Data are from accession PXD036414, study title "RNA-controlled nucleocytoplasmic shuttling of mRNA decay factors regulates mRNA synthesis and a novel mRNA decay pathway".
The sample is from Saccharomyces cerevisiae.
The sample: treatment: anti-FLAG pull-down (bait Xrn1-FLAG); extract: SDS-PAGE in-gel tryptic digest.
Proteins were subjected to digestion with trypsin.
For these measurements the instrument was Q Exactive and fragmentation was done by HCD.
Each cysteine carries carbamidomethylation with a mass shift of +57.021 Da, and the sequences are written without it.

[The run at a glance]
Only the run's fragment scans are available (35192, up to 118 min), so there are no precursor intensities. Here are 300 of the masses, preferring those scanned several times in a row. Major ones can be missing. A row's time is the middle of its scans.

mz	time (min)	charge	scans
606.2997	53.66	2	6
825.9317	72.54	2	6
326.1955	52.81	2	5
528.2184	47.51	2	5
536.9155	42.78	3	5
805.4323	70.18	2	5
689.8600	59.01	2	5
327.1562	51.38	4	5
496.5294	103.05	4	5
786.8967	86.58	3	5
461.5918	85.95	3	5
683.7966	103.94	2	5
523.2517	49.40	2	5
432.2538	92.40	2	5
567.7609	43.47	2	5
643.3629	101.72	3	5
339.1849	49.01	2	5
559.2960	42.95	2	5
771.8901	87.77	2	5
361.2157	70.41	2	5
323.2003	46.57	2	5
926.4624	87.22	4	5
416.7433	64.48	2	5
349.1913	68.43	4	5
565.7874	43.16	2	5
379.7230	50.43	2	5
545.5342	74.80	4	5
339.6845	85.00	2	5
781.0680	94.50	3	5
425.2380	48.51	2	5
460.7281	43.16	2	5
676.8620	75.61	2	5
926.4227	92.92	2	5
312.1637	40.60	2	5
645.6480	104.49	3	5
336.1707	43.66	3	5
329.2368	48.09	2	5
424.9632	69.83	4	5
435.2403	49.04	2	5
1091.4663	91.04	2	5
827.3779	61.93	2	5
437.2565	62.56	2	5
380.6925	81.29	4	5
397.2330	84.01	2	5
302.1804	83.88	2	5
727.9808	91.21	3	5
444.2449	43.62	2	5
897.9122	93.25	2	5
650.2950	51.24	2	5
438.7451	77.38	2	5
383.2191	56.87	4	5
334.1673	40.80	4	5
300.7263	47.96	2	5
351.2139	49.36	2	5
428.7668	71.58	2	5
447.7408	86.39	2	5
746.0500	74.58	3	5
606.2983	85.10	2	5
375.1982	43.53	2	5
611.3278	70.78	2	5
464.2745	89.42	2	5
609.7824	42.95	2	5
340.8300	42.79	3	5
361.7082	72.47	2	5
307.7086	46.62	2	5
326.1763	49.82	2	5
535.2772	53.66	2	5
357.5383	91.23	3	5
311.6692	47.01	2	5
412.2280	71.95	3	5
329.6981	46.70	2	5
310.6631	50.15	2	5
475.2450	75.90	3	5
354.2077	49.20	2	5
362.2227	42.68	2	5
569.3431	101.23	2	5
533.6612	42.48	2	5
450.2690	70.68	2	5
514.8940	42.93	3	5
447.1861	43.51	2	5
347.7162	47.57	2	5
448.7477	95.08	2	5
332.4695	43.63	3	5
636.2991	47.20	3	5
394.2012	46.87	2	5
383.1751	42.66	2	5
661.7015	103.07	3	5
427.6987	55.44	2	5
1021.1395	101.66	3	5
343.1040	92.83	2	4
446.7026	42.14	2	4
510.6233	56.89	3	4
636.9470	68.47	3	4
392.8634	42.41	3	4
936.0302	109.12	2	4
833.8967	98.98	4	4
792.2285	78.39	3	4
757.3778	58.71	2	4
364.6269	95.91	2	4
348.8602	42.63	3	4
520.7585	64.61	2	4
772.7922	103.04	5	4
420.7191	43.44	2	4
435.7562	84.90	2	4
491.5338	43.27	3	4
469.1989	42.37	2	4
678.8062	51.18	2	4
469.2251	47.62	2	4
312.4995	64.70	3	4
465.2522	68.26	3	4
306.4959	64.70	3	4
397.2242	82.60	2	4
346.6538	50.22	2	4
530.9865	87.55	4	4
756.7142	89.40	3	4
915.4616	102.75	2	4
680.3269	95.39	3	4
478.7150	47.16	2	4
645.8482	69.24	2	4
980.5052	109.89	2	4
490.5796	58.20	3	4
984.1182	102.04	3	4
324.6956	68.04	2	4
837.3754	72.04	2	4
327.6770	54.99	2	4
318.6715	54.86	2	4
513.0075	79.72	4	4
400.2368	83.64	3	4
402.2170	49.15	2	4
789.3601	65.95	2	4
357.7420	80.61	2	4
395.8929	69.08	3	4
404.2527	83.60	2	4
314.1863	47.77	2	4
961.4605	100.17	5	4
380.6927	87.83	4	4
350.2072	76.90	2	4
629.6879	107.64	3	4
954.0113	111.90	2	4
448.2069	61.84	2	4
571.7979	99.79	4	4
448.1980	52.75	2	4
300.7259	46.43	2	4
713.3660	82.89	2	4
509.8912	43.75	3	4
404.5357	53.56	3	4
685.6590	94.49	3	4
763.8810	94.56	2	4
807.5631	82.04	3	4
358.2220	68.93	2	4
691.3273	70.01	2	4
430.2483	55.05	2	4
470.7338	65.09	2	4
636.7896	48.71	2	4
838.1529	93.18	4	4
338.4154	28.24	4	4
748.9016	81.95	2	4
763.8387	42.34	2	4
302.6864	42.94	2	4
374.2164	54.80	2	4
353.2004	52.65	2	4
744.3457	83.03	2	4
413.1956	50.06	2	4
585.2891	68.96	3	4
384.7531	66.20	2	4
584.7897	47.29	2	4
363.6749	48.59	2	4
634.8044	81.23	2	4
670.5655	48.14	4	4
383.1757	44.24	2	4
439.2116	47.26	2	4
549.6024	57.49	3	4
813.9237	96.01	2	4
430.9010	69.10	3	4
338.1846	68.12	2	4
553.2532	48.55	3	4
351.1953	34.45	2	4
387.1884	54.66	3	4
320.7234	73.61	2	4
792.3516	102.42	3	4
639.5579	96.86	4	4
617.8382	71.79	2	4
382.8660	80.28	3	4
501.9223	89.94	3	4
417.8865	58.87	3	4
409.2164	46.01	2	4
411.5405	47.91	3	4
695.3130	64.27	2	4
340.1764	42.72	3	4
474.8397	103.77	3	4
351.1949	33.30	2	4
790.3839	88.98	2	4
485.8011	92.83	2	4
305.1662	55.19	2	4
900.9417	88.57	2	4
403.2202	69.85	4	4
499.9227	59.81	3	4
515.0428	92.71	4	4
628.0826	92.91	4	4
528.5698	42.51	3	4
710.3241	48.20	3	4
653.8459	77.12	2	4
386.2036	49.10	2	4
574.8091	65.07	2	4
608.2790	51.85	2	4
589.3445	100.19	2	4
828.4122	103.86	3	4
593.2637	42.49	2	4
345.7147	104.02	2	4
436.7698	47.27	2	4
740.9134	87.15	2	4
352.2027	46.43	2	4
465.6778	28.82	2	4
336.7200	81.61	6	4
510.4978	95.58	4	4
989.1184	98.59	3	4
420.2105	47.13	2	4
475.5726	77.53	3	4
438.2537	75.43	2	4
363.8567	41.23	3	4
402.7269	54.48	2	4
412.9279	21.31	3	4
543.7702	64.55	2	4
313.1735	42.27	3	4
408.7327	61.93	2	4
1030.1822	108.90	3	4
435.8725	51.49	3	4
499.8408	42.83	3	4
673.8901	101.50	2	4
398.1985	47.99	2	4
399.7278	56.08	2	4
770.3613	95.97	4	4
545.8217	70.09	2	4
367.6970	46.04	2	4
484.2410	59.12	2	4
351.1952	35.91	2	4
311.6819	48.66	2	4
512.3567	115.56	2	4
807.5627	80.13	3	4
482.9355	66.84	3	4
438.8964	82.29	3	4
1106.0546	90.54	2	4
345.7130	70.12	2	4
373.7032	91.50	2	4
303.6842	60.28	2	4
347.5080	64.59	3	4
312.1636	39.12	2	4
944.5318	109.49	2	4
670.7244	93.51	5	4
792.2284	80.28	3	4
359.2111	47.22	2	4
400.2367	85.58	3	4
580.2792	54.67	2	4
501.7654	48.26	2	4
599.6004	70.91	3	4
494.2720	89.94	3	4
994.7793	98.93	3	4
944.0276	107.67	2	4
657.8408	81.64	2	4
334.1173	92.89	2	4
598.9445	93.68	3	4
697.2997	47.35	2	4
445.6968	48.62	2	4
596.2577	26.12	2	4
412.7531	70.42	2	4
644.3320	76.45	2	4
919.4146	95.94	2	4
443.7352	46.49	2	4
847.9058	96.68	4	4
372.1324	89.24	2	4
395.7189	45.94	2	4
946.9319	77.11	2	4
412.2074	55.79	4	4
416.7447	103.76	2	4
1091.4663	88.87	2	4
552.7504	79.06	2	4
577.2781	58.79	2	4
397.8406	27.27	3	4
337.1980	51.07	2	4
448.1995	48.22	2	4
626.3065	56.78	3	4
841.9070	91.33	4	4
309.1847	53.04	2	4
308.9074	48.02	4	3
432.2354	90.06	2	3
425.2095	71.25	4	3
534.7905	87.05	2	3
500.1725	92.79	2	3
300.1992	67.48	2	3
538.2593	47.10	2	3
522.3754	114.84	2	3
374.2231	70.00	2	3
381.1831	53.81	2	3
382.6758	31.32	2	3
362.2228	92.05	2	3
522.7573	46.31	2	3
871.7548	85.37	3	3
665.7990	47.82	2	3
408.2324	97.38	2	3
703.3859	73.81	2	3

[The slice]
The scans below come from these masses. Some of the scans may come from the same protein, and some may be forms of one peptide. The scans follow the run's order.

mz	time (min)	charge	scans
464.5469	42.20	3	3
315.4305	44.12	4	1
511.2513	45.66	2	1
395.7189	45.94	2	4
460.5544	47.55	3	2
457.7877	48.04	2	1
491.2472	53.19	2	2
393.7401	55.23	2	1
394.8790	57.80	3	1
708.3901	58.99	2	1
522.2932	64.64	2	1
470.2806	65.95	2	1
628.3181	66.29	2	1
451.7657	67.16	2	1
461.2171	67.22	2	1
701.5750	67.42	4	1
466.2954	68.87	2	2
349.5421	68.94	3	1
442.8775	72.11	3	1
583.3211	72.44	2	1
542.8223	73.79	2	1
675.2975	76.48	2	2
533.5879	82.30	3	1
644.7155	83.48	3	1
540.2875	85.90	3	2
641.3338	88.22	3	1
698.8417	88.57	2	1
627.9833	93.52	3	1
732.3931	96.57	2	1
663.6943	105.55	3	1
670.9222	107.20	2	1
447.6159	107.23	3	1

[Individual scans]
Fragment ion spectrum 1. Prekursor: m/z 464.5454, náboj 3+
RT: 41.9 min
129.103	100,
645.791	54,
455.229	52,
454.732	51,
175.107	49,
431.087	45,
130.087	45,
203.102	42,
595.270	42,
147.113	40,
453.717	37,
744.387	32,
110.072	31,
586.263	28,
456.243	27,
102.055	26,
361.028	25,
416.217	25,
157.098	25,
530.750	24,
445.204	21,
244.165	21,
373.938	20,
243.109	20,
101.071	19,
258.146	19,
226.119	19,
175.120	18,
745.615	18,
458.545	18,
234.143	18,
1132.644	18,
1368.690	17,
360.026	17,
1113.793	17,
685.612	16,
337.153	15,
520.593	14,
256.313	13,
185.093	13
Top candidate: TTENDSPNKEEK (prob. 0.90)
Peaks accounted for:
mz,ion
147.113,y1
744.387,y6
416.217,y7(2+)
530.750,y9(2+)
595.270,y10(2+)
645.791,y11(2+)
203.102,b2
129.103,y1-18
130.087,y1-17
258.146,y2-18
586.263,y10-18(2+)
185.093,b2-18
175.107,a2
458.545,precursor-18(3+)
102.055,imm. E

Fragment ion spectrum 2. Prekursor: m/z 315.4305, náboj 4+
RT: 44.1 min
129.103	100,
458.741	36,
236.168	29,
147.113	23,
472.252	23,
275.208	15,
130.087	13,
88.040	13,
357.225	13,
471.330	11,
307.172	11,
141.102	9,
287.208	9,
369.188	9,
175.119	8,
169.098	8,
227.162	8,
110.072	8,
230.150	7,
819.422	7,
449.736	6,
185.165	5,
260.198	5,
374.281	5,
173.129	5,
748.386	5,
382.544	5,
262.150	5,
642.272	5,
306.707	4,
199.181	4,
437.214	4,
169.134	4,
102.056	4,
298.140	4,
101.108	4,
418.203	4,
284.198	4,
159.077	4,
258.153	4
Top candidate: KKGDVEDVGALK (prob. 0.25) / NVKETEANLLK (prob. 0.20)
The evidence is split between these peptides.
Peaks accounted for (first sequence):
mz,ion
147.113,y1
260.198,y2
129.103,b2(2+)
130.087,y1-17
101.108,a1
88.040,imm. D
102.056,imm. E

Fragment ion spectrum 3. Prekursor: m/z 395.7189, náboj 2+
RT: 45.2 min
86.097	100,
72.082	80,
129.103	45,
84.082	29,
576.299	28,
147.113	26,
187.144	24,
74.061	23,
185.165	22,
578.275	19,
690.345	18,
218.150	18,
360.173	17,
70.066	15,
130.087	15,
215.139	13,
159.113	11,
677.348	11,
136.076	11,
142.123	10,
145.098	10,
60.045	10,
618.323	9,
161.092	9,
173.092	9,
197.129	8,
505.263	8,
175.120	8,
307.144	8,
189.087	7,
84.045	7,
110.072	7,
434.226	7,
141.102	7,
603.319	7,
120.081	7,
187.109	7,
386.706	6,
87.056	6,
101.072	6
Top candidate: LTVNESK (prob. 0.40) / LVTGSADK (prob. 0.20)
The evidence is split between these peptides.
Peaks accounted for (first sequence):
mz,ion
147.113,y1
576.299,y5
677.348,y6
215.139,b2
129.103,y1-18
130.087,y1-17
197.129,b2-18
187.144,a2
386.706,precursor-18(2+)
60.045,imm. S
72.082,imm. V
74.061,imm. T
84.045,imm. E-18
84.082,imm. K-17
86.097,imm. L/I
87.056,imm. N

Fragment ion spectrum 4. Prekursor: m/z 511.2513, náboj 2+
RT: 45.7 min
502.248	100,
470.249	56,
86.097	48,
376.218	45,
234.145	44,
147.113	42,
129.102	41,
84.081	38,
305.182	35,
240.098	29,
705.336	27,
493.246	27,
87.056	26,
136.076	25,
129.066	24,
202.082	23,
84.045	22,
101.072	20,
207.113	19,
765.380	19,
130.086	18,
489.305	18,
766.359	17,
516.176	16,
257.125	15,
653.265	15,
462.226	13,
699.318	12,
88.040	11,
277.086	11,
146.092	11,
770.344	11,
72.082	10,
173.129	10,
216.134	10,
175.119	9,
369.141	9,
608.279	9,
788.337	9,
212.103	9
Top candidate: QQEM[+15.9949]IAASK (prob. 0.99)
Peaks accounted for:
mz,ion
147.113,y1
234.145,y2
305.182,y3
376.218,y4
489.305,y5
765.380,y7
257.125,b2
129.102,y1-18
130.086,y1-17
216.134,y2-18
240.098,b2-17
369.141,b3-17
516.176,b4-17
699.318,b6-18
770.344,b7-18
101.072,a1
502.248,precursor-18(2+)
277.086,int. EM[+15.9949]
84.045,imm. E-18
84.081,imm. K-17
86.097,imm. L/I

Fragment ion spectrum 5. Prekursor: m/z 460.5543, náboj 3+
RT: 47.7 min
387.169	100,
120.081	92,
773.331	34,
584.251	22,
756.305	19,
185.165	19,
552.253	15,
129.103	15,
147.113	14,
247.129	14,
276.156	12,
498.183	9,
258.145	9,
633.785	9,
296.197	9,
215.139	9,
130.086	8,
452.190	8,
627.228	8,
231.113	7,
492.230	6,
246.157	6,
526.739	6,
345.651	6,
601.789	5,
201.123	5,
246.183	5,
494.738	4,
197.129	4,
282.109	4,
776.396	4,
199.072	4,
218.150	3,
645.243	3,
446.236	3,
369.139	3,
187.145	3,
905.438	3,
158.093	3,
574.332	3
Top candidate: LVDM[+15.9949]ESDKAEAR (prob. 0.99)
Peaks accounted for:
mz,ion
246.157,y2
446.236,y4
574.332,y5
776.396,y7
905.438,y8
526.739,y9(2+)
584.251,y10(2+)
633.785,y11(2+)
158.093,y1-17
494.738,y9-64(2+)
552.253,y10-64(2+)
601.789,y11-64(2+)
185.165,a2

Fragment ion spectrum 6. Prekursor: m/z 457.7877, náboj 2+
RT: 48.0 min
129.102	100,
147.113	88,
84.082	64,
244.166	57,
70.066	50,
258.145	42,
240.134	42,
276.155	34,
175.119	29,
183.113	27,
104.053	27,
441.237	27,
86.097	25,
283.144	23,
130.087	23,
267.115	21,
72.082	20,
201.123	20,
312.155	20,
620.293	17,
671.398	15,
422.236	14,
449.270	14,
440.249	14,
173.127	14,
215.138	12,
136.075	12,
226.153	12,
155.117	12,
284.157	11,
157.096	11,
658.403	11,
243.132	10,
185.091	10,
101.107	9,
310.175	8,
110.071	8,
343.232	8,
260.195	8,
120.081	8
Top candidate: KQITTVPK (prob. 0.99)
Peaks accounted for:
mz,ion
147.113,y1
244.166,y2
343.232,y3
658.403,y6
671.398,b6
129.102,y1-18
130.087,y1-17
226.153,y2-18
240.134,b2-17
101.107,a1
449.270,precursor-17(2+)
70.066,imm. P
72.082,imm. V
84.082,imm. K-17
86.097,imm. L/I

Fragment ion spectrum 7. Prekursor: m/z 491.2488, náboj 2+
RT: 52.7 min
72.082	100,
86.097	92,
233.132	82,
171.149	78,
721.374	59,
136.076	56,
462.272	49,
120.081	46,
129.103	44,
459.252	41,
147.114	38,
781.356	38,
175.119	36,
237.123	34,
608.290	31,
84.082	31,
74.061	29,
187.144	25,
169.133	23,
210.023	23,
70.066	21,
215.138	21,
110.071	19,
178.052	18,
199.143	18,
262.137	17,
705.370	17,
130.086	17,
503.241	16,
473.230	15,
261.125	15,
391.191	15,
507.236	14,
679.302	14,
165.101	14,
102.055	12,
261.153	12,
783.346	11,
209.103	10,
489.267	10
Top candidate: M[+15.9949]IITSSADK (prob. 0.99)
Peaks accounted for:
mz,ion
147.114,y1
262.137,y2
507.236,y5
608.290,y6
721.374,y7
261.125,b2
129.103,y1-18
130.086,y1-17
233.132,a2
459.252,precursor-64(2+)
74.061,imm. T
84.082,imm. K-17
86.097,imm. L/I

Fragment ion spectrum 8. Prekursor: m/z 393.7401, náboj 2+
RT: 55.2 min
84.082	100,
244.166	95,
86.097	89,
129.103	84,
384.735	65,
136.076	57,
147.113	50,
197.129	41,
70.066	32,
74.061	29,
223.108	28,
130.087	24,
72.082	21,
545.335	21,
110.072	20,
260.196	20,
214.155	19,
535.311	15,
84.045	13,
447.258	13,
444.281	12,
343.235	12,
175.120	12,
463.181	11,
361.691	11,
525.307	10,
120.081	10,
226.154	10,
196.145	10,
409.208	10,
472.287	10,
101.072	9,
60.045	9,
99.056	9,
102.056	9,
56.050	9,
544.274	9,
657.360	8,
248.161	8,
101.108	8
Relative to scan 6, the neutral mass is about 128.10 Da lighter. The peaks in common include that scan's y1, y2 and y3.
Top candidate: QITTVPK (prob. 0.99)
Peaks accounted for:
mz,ion
147.113,y1
244.166,y2
343.235,y3
444.281,y4
545.335,y5
129.103,y1-18
130.087,y1-17
226.154,y2-18
525.307,b5-18
101.072,a1
214.155,a2
384.735,precursor-18(2+)
197.129,int. VP
70.066,imm. P
72.082,imm. V
74.061,imm. T
84.045,imm. Q-17
84.082,imm. K-17
86.097,imm. L/I
101.108,imm. K

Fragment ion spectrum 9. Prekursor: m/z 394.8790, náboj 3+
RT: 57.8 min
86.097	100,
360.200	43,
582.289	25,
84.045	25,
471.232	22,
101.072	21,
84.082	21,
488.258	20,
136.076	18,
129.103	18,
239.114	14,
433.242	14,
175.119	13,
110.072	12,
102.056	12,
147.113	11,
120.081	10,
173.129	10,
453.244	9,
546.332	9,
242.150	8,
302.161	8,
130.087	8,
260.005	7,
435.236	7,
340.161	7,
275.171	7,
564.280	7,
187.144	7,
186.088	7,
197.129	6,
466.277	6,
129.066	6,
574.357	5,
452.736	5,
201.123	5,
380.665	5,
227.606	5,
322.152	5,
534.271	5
Top candidate: THTIELQGQR (prob. 0.99)
Peaks accounted for:
mz,ion
175.119,y1
360.200,y3
488.258,y4
239.114,b2
340.161,b3
453.244,b4
582.289,b5
471.232,y4-17
322.152,b3-18
435.236,b4-18
564.280,b5-18
186.088,int. QG
242.150,int. LQ
84.045,imm. E-18
86.097,imm. L/I
101.072,imm. Q
102.056,imm. E
110.072,imm. H

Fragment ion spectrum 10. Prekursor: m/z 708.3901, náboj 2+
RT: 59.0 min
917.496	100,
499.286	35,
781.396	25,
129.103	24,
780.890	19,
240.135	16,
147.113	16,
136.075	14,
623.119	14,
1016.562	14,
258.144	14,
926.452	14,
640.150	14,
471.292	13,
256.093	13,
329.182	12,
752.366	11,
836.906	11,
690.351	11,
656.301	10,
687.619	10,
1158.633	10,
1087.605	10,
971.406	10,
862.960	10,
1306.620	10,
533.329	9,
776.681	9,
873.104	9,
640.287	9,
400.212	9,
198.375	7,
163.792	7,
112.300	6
Top candidate: KEAAVPATDTATIK (prob. 0.90)
Peaks accounted for:
mz,ion
147.113,y1
533.329,y5
917.496,y9
1016.562,y10
1087.605,y11
1158.633,y12
258.144,b2
329.182,b3
499.286,b5
129.103,y1-18
240.135,b2-18
471.292,a5

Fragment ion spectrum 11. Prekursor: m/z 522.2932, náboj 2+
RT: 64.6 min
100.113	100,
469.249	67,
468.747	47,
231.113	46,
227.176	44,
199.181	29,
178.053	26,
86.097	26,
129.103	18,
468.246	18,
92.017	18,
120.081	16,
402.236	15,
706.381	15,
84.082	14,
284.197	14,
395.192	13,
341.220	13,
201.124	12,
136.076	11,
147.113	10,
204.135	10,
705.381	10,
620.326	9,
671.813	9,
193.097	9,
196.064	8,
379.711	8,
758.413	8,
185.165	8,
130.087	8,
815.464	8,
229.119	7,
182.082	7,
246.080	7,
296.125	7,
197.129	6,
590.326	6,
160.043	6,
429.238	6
Top candidate: VENSLVPGTK (prob. 0.90)
Peaks accounted for:
mz,ion
147.113,y1
402.236,y4
815.464,y8
229.119,b2
129.103,y1-18
130.087,y1-17
201.124,a2
84.082,imm. K-17
86.097,imm. L/I

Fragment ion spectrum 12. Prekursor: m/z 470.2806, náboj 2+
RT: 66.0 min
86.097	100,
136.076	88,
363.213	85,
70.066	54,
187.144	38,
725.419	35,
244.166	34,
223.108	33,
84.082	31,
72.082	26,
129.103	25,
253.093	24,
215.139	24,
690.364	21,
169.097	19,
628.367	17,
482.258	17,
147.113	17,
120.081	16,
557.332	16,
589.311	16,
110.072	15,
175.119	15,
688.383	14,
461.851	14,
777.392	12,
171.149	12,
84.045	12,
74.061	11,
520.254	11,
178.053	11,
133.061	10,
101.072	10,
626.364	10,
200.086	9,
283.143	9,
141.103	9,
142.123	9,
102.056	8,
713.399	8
Top candidate: ITPAIAEPK (prob. 0.99)
Peaks accounted for:
mz,ion
147.113,y1
244.166,y2
557.332,y5
628.367,y6
725.419,y7
363.213,y7(2+)
215.139,b2
129.103,y1-18
187.144,a2
141.103,int. PA-28
169.097,int. PA
482.258,int. PAIAE
70.066,imm. P
74.061,imm. T
84.045,imm. E-18
84.082,imm. K-17
86.097,imm. L/I
102.056,imm. E

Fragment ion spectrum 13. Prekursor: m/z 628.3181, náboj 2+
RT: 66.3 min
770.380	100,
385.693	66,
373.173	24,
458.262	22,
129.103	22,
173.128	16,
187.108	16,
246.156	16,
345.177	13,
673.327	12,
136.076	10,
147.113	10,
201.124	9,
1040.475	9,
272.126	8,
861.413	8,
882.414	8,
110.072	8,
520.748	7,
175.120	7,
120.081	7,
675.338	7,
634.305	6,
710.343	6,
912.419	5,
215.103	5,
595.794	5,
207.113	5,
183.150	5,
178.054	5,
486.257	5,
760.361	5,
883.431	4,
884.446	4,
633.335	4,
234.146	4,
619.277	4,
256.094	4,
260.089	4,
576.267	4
Top candidate: LSDGLPPGASDAR (prob. 0.99)
Peaks accounted for:
mz,ion
175.120,y1
246.156,y2
673.327,y7
770.380,y8
385.693,y8(2+)
201.124,b2
373.173,b4
486.257,b5
173.128,a2
345.177,a4
458.262,a5
260.089,int. SDG

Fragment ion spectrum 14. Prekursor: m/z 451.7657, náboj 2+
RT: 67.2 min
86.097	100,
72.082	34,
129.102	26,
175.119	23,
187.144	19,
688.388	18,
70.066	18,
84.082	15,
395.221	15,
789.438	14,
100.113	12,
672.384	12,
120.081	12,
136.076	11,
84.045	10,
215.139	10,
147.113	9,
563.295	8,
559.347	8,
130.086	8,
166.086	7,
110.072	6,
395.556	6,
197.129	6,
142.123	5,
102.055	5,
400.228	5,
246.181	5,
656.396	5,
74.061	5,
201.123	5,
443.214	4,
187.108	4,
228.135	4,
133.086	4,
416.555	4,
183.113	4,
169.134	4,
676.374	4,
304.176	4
Top candidate: LTEAEIVK (prob. 0.99)
Peaks accounted for:
mz,ion
147.113,y1
246.181,y2
559.347,y5
688.388,y6
789.438,y7
395.221,y7(2+)
215.139,b2
129.102,y1-18
130.086,y1-17
197.129,b2-18
187.144,a2
443.214,int. EAEI
72.082,imm. V
74.061,imm. T
84.045,imm. E-18
84.082,imm. K-17
86.097,imm. L/I
102.055,imm. E

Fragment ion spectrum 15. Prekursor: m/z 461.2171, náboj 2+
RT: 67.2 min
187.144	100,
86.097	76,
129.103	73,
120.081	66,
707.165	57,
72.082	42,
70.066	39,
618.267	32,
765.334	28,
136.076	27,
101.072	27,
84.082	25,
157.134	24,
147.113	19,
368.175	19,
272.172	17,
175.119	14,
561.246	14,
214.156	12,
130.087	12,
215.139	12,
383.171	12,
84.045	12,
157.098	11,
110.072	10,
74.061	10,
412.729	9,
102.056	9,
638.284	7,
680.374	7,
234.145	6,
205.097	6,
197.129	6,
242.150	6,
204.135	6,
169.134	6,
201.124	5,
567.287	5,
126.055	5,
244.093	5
Top candidate: GVFGCEPR (prob. 0.99)
Peaks accounted for:
mz,ion
175.119,y1
272.172,y2
561.246,y4
618.267,y5
765.334,y6
383.171,y6(2+)
157.098,b2
129.103,a2
70.066,imm. P
72.082,imm. V
84.045,imm. E-18
102.056,imm. E
120.081,imm. F

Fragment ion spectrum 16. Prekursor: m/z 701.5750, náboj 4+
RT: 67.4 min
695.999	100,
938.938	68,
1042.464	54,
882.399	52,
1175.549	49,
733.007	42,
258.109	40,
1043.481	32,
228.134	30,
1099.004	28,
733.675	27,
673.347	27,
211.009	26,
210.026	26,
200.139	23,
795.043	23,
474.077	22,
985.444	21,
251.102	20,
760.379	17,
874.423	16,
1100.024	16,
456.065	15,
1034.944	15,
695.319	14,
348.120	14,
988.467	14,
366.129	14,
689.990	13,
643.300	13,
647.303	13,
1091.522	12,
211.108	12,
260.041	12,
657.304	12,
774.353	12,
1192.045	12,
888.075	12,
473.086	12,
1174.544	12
Top candidate: AADYSVINGNDENHKEDNNESQIVK (prob. 0.90)
Peaks accounted for:
mz,ion
1175.549,y10
985.444,y17(2+)
657.304,y17(3+)
1042.464,y18(2+)
695.319,y18(3+)
1099.004,y19(2+)
733.007,y19(3+)
1192.045,y21(2+)
795.043,y21(3+)
258.109,b3
348.120,int. DYS-18
366.129,int. DYS

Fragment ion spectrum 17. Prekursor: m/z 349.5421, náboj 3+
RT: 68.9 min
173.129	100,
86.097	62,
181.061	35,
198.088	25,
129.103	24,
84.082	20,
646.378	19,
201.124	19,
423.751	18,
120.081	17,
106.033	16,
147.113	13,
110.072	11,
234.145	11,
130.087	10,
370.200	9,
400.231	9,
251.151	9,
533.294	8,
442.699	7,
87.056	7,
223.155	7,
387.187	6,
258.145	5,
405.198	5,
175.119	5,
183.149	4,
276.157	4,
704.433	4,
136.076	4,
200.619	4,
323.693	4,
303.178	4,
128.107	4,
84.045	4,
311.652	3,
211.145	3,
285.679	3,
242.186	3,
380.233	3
Top candidate: SLSILKEEK (prob. 0.99)
Peaks accounted for:
mz,ion
147.113,y1
276.157,y2
405.198,y3
533.294,y4
646.378,y5
323.693,y5(2+)
380.233,y6(2+)
423.751,y7(2+)
201.124,b2
129.103,y1-18
130.087,y1-17
258.145,y2-18
387.187,y3-18
173.129,a2
242.186,int. LK
84.045,imm. E-18
84.082,imm. K-17
86.097,imm. L/I

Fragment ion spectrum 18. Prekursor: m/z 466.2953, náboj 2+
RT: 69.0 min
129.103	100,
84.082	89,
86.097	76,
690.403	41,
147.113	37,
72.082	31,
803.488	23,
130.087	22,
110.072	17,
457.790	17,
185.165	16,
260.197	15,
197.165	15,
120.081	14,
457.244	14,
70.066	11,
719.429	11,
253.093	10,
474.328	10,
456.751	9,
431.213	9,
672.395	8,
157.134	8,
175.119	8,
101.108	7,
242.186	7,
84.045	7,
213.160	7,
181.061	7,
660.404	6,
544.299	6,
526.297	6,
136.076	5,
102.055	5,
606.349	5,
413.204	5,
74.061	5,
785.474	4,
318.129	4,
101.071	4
Top candidate: KITDTLLK (prob. 0.99)
Peaks accounted for:
mz,ion
147.113,y1
260.197,y2
474.328,y4
690.403,y6
803.488,y7
242.186,b2
672.395,b6
785.474,b7
129.103,y1-18
130.087,y1-17
101.108,a1
318.129,int. TDT
431.213,int. ITDT
74.061,imm. T
84.082,imm. K-17
86.097,imm. L/I

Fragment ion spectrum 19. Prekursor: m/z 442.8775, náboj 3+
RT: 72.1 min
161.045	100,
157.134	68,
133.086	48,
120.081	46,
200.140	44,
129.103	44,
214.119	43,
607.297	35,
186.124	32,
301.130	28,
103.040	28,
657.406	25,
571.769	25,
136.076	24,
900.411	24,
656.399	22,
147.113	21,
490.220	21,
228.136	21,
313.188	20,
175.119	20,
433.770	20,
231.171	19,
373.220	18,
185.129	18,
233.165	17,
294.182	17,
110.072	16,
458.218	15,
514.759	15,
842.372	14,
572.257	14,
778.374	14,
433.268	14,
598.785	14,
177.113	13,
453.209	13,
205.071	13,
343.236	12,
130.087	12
Top candidate: ALYHELM[+15.9949]YDR (prob. 0.99)
Peaks accounted for:
mz,ion
175.119,y1
453.209,y3
842.372,y6
490.220,y7(2+)
185.129,b2
778.374,y6-64
458.218,y7-64(2+)
157.134,a2
110.072,imm. H
136.076,imm. Y

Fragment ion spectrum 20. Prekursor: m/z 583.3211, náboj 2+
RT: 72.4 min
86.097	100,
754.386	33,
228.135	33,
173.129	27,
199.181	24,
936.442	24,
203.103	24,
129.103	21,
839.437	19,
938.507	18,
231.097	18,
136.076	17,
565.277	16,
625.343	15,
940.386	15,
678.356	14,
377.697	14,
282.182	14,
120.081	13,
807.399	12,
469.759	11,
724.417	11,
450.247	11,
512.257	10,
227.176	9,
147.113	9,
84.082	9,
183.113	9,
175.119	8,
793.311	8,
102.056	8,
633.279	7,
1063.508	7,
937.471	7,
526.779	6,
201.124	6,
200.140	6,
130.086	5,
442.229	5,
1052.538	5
Top candidate: INVDVIHAER (prob. 0.99)
Peaks accounted for:
mz,ion
175.119,y1
512.257,y4
625.343,y5
724.417,y6
839.437,y7
938.507,y8
469.759,y8(2+)
1052.538,y9
526.779,y9(2+)
228.135,b2
442.229,b4
200.140,a2
86.097,imm. L/I
102.056,imm. E
Likely interfering peptide: TEEEIDGAFR, 2+, precursor 583.77. Ions: b2 231.097, y4 450.247, y5 565.277, y6 678.356, y7 807.399, y8 936.442

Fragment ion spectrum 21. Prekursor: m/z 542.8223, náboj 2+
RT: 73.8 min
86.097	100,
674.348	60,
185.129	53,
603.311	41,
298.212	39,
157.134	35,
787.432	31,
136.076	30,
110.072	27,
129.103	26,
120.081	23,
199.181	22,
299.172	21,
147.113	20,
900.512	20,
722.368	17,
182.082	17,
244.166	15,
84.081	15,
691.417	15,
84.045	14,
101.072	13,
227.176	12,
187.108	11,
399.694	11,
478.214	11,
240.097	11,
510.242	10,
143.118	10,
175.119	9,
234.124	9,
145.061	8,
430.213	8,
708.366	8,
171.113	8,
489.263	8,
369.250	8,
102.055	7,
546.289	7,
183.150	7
Top candidate: AILLAGGPSTGK (prob. 0.99)
Peaks accounted for:
mz,ion
147.113,y1
489.263,y5
546.289,y6
603.311,y7
674.348,y8
787.432,y9
900.512,y10
185.129,b2
298.212,b3
129.103,y1-18
187.108,y2-17
157.134,a2
199.181,int. IL-28
227.176,int. IL
299.172,int. LAGG
84.081,imm. K-17
86.097,imm. L/I

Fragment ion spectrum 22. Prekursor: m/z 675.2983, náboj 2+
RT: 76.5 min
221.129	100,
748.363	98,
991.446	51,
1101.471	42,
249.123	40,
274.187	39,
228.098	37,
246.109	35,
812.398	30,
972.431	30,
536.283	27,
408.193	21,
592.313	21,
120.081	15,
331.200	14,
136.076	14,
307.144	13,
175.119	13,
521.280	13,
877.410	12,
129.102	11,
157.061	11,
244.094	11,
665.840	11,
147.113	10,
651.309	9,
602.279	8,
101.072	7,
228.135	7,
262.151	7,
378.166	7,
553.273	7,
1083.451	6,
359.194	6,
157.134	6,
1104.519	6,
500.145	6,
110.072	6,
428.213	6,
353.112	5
Top candidate: TFECGYALTCK (prob. 0.99)
Peaks accounted for:
mz,ion
147.113,y1
307.144,y2
408.193,y3
521.280,y4
592.313,y5
812.398,y7
972.431,y8
1101.471,y9
249.123,b2
378.166,b3
129.102,y1-18
1083.451,y9-18
221.129,a2
120.081,imm. F
136.076,imm. Y

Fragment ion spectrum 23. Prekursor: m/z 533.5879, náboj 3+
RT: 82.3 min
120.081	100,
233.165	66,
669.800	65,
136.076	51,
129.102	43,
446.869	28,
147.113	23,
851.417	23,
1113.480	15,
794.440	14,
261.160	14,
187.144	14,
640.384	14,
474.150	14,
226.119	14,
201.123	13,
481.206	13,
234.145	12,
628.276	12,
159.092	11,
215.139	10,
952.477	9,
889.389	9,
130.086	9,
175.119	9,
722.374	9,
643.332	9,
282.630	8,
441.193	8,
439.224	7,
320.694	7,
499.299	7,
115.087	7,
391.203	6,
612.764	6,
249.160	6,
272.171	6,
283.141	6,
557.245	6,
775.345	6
Top candidate: FLPQSHNFFSCSK (prob. 0.99)
Peaks accounted for:
mz,ion
147.113,y1
234.145,y2
481.206,y4
628.276,y5
775.345,y6
889.389,y7
1113.480,y9
557.245,y9(2+)
669.800,y11(2+)
446.869,y11(3+)
261.160,b2
129.102,y1-18
130.086,y1-17
612.764,y10-17(2+)
233.165,a2
226.119,int. PQ
120.081,imm. F

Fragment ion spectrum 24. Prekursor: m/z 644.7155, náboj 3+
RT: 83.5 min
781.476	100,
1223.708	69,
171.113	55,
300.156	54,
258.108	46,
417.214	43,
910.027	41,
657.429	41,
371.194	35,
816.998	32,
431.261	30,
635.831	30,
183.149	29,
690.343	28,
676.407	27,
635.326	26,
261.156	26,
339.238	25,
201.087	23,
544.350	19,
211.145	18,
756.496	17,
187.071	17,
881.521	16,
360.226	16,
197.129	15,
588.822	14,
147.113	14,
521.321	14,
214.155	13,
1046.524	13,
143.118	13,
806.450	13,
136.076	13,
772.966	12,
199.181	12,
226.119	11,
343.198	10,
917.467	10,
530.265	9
Top candidate: LGEAPIKPQGNAVLIAVNK (prob. 0.99)
Peaks accounted for:
mz,ion
147.113,y1
261.156,y2
360.226,y3
431.261,y4
544.350,y5
657.429,y6
756.496,y7
1223.708,y12
676.407,y13(2+)
781.476,y15(2+)
816.998,y16(2+)
881.521,y17(2+)
910.027,y18(2+)
171.113,b2
300.156,b3
371.194,b4
588.822,b12(2+)
343.198,y3-17
772.966,y15-17(2+)
143.118,a2
183.149,int. PI-28
187.071,int. GE
201.087,int. EA
211.145,int. PI
226.119,int. PQ
258.108,int. GEA
339.238,int. PIK

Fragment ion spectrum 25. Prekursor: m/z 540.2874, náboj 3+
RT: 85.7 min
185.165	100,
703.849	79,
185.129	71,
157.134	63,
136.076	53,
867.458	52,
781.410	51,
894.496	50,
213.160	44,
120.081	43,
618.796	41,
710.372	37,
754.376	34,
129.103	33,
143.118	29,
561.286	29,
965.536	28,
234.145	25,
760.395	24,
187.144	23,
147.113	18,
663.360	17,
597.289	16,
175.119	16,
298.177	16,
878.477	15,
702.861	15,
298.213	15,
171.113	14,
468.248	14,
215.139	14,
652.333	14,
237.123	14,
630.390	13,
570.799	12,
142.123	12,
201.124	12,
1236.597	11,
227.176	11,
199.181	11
Top candidate: LTTYALDHIDIESK (prob. 0.90)
Peaks accounted for:
mz,ion
147.113,y1
234.145,y2
570.799,y10(2+)
652.333,y11(2+)
702.861,y12(2+)
215.139,b2
129.103,y1-18
298.177,b3-18
760.395,b7-18
187.144,a2
136.076,imm. Y

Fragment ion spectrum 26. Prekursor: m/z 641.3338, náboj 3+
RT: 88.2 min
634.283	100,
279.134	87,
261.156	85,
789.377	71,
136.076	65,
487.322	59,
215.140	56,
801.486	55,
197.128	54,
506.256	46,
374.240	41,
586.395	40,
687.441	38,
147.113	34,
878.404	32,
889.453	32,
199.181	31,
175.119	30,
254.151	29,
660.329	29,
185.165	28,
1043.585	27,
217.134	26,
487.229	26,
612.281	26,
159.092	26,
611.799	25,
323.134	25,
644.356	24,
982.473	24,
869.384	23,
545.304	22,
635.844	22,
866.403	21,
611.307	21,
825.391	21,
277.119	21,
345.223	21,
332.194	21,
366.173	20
Top candidate: DNKFEPFNQNTVLINK isolated at M+1 (prob. 0.99)
Peaks accounted for:
mz,ion
147.113,y1
261.156,y2
374.240,y3
487.322,y4
586.395,y5
687.441,y6
801.486,y7
1043.585,y9
644.356,y11(2+)
634.283,b5
366.173,b6(2+)
878.404,b7
635.844,y11-17(2+)
487.229,b4-18
277.119,int. FE

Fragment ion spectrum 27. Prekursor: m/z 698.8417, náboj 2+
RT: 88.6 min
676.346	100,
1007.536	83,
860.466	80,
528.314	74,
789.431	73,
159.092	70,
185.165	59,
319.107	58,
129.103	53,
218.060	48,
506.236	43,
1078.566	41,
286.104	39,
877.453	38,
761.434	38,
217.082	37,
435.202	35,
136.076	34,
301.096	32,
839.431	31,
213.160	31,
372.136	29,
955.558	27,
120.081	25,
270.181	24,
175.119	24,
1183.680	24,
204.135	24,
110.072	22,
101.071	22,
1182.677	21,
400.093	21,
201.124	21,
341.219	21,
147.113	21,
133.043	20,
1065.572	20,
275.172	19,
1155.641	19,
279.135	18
Top candidate: CGTAFALGIACAGK (prob. 0.99)
Peaks accounted for:
mz,ion
147.113,y1
204.135,y2
275.172,y3
435.202,y4
506.236,y5
676.346,y7
789.431,y8
860.466,y9
1007.536,y10
1078.566,y11
218.060,b2
319.107,b3
129.103,y1-18
301.096,b3-18
372.136,b4-18
133.043,a1
120.081,imm. F

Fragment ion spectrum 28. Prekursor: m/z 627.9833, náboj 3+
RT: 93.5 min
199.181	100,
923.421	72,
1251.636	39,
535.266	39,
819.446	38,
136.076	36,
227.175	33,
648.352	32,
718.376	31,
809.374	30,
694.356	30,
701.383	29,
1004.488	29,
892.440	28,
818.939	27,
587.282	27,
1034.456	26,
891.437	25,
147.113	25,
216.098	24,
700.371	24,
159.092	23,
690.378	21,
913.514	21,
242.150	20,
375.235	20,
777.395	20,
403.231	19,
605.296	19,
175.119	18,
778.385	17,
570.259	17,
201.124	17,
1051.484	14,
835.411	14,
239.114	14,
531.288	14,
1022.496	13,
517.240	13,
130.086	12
Top candidate: QFESLLLQNDYQNAAK (prob. 0.99)
Peaks accounted for:
mz,ion
147.113,y1
403.231,y4
531.288,y5
694.356,y6
809.374,y7
923.421,y8
1051.484,y9
605.296,b5
718.376,b6
130.086,y1-17
201.124,y2-17
1034.456,y9-17
517.240,y9-18(2+)
587.282,b5-18
700.371,b6-18
690.378,a6
136.076,imm. Y

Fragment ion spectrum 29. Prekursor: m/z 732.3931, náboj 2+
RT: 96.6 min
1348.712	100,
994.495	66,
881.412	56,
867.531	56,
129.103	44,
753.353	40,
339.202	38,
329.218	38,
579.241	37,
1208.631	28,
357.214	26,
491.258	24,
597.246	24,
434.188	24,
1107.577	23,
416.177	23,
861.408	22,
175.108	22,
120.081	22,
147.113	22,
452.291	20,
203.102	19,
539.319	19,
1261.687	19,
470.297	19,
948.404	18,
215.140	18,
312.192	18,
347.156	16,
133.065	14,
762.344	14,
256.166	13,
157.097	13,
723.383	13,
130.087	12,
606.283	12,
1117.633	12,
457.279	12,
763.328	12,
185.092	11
Top candidate: AAITLLQFDGTGTR (prob. 0.90)
Peaks accounted for:
mz,ion
491.258,y5
606.283,y6
753.353,y7
881.412,y8
994.495,y9
1107.577,y10
1208.631,y11
256.166,b3
357.214,b4
470.297,b5
339.202,b4-18
452.291,b5-18
329.218,a4
120.081,imm. F

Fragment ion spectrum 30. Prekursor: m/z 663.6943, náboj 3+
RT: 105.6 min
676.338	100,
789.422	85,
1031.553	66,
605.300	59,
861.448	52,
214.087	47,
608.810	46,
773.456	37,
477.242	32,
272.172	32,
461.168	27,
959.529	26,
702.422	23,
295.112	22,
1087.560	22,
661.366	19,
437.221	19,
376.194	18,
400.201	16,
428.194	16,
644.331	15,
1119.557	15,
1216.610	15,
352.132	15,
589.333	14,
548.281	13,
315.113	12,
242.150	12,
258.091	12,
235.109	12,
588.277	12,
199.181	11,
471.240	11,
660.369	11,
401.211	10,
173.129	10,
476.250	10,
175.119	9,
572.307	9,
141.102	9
Top candidate: YALQLLAPCGILAQTSNR (prob. 0.99)
Peaks accounted for:
mz,ion
175.119,y1
376.194,y3
477.242,y4
605.300,y5
676.338,y6
789.422,y7
959.529,y9
1119.557,y10
1216.610,y11
608.810,y11(2+)
644.331,y12(2+)
235.109,b2
476.250,b4
589.333,b5
702.422,b6
773.456,b7
1087.560,b10
588.277,y5-17
572.307,b5-17
242.150,int. LQ
258.091,int. PC
315.113,int. PCG
428.194,int. PCGI

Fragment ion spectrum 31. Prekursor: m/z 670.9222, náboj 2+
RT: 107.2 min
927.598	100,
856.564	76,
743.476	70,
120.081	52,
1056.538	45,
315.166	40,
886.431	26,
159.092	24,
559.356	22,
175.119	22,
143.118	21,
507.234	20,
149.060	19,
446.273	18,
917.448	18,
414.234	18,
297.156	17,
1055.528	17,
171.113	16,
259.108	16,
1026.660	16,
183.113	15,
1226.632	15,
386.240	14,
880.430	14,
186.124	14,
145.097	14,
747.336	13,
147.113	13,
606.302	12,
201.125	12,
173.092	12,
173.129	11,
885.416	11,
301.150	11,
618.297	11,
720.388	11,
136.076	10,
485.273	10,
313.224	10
Top candidate: LSNVALALIVATR (prob. 0.90)
Peaks accounted for:
mz,ion
175.119,y1
446.273,y4
559.356,y5
743.476,y7
856.564,y8
927.598,y9
1026.660,y10
201.125,b2
315.166,b3
414.234,b4
485.273,b5
183.113,b2-18
297.156,b3-18
173.129,a2
386.240,a4
143.118,int. VA-28
145.097,int. AT-28
171.113,int. VA
173.092,int. AT
301.150,int. SNV

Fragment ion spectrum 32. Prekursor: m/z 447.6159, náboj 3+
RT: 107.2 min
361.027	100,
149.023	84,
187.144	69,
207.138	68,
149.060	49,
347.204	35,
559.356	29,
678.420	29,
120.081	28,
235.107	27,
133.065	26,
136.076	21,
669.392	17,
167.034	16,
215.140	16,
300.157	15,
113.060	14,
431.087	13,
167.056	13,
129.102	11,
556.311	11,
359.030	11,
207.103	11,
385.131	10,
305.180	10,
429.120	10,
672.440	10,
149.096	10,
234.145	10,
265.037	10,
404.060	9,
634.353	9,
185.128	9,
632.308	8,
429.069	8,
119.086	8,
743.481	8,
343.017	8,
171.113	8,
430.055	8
Top candidate: LSNVALALIVATR (prob. 0.90)
Peaks accounted for:
mz,ion
347.204,y3
559.356,y5
672.440,y6
743.481,y7
669.392,b7

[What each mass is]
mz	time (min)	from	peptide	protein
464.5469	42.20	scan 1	TTENDSPNKEEK	ROK1
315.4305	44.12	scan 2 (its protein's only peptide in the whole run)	KKGDVEDVGALK (only a guess)	MEI4, if the peptide is right (rests on one peptide)
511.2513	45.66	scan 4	QQEM[+15.9949]IAASK	ROK1
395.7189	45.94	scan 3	LTVNESK (only a guess)	-
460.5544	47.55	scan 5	LVDM[+15.9949]ESDKAEAR	GCN20
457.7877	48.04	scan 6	KQITTVPK	ROK1
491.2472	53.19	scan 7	M[+15.9949]IITSSADK	DIP2
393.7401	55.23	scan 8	QITTVPK	ROK1
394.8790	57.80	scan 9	THTIELQGQR	DIP2
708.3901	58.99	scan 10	KEAAVPATDTATIK	KRI1
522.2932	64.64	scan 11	VENSLVPGTK	DIP2
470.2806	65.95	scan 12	ITPAIAEPK	ENT3
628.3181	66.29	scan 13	LSDGLPPGASDAR	DIP2
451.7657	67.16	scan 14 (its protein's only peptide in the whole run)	LTEAEIVK	AKL1 (rests on one peptide)
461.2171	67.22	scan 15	GVFGCEPR	SSH1
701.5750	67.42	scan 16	AADYSVINGNDENHKEDNNESQIVK	ROK1
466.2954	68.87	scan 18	KITDTLLK	KRI1
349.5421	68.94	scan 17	SLSILKEEK	CHC1
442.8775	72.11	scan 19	ALYHELM[+15.9949]YDR	ROK1
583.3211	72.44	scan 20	INVDVIHAER	ROK1
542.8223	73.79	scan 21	AILLAGGPSTGK	RVB1
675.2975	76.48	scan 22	TFECGYALTCK	DIP2
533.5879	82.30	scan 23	FLPQSHNFFSCSK	DIP2
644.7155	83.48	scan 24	LGEAPIKPQGNAVLIAVNK	DIP2
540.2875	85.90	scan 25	LTTYALDHIDIESK	NRD1
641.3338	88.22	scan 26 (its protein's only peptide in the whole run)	DNKFEPFNQNTVLINK isolated at M+1	CTS2 (rests on one peptide)
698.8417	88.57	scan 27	CGTAFALGIACAGK	RPN2
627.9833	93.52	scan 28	QFESLLLQNDYQNAAK	CHC1
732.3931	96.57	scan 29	AAITLLQFDGTGTR	DIP2
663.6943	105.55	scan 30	YALQLLAPCGILAQTSNR	RVB1
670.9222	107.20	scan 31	LSNVALALIVATR	CHC1
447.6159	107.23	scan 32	LSNVALALIVATR	CHC1

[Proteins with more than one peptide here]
- Scans 1, 4, 6, 8, 16, 19 and 20: 7 peptides of ATP-dependent RNA helicase ROK1 (ROK1, P45818). These scans cover residues 23-47, 68-79, 387-406, 526-533 and 542-550 of its 564 residues.
- Scans 7, 9, 11, 13, 22, 23, 24 and 29: 8 peptides of U3 small nucleolar RNA-associated protein 12 (DIP2, Q12220). These scans cover residues 63-75, 122-135, 382-391, 427-437, 504-513, 587-595, 623-635 and 781-799 of its 943 residues.
- Scans 10 and 18: 2 peptides of Protein KRI1 (KRI1, P42846). These scans cover residues 17-30 and 346-353 of its 591 residues.
- Scans 17, 28, 31 and 32: 3 peptides of Clathrin heavy chain (CHC1, P22137). These scans cover residues 348-360, 373-388 and 1530-1538 of its 1653 residues.
- Scans 21 and 30: 2 peptides of RuvB-like protein 1 (RVB1, Q03940). These scans cover residues 74-85 and 414-431 of its 463 residues.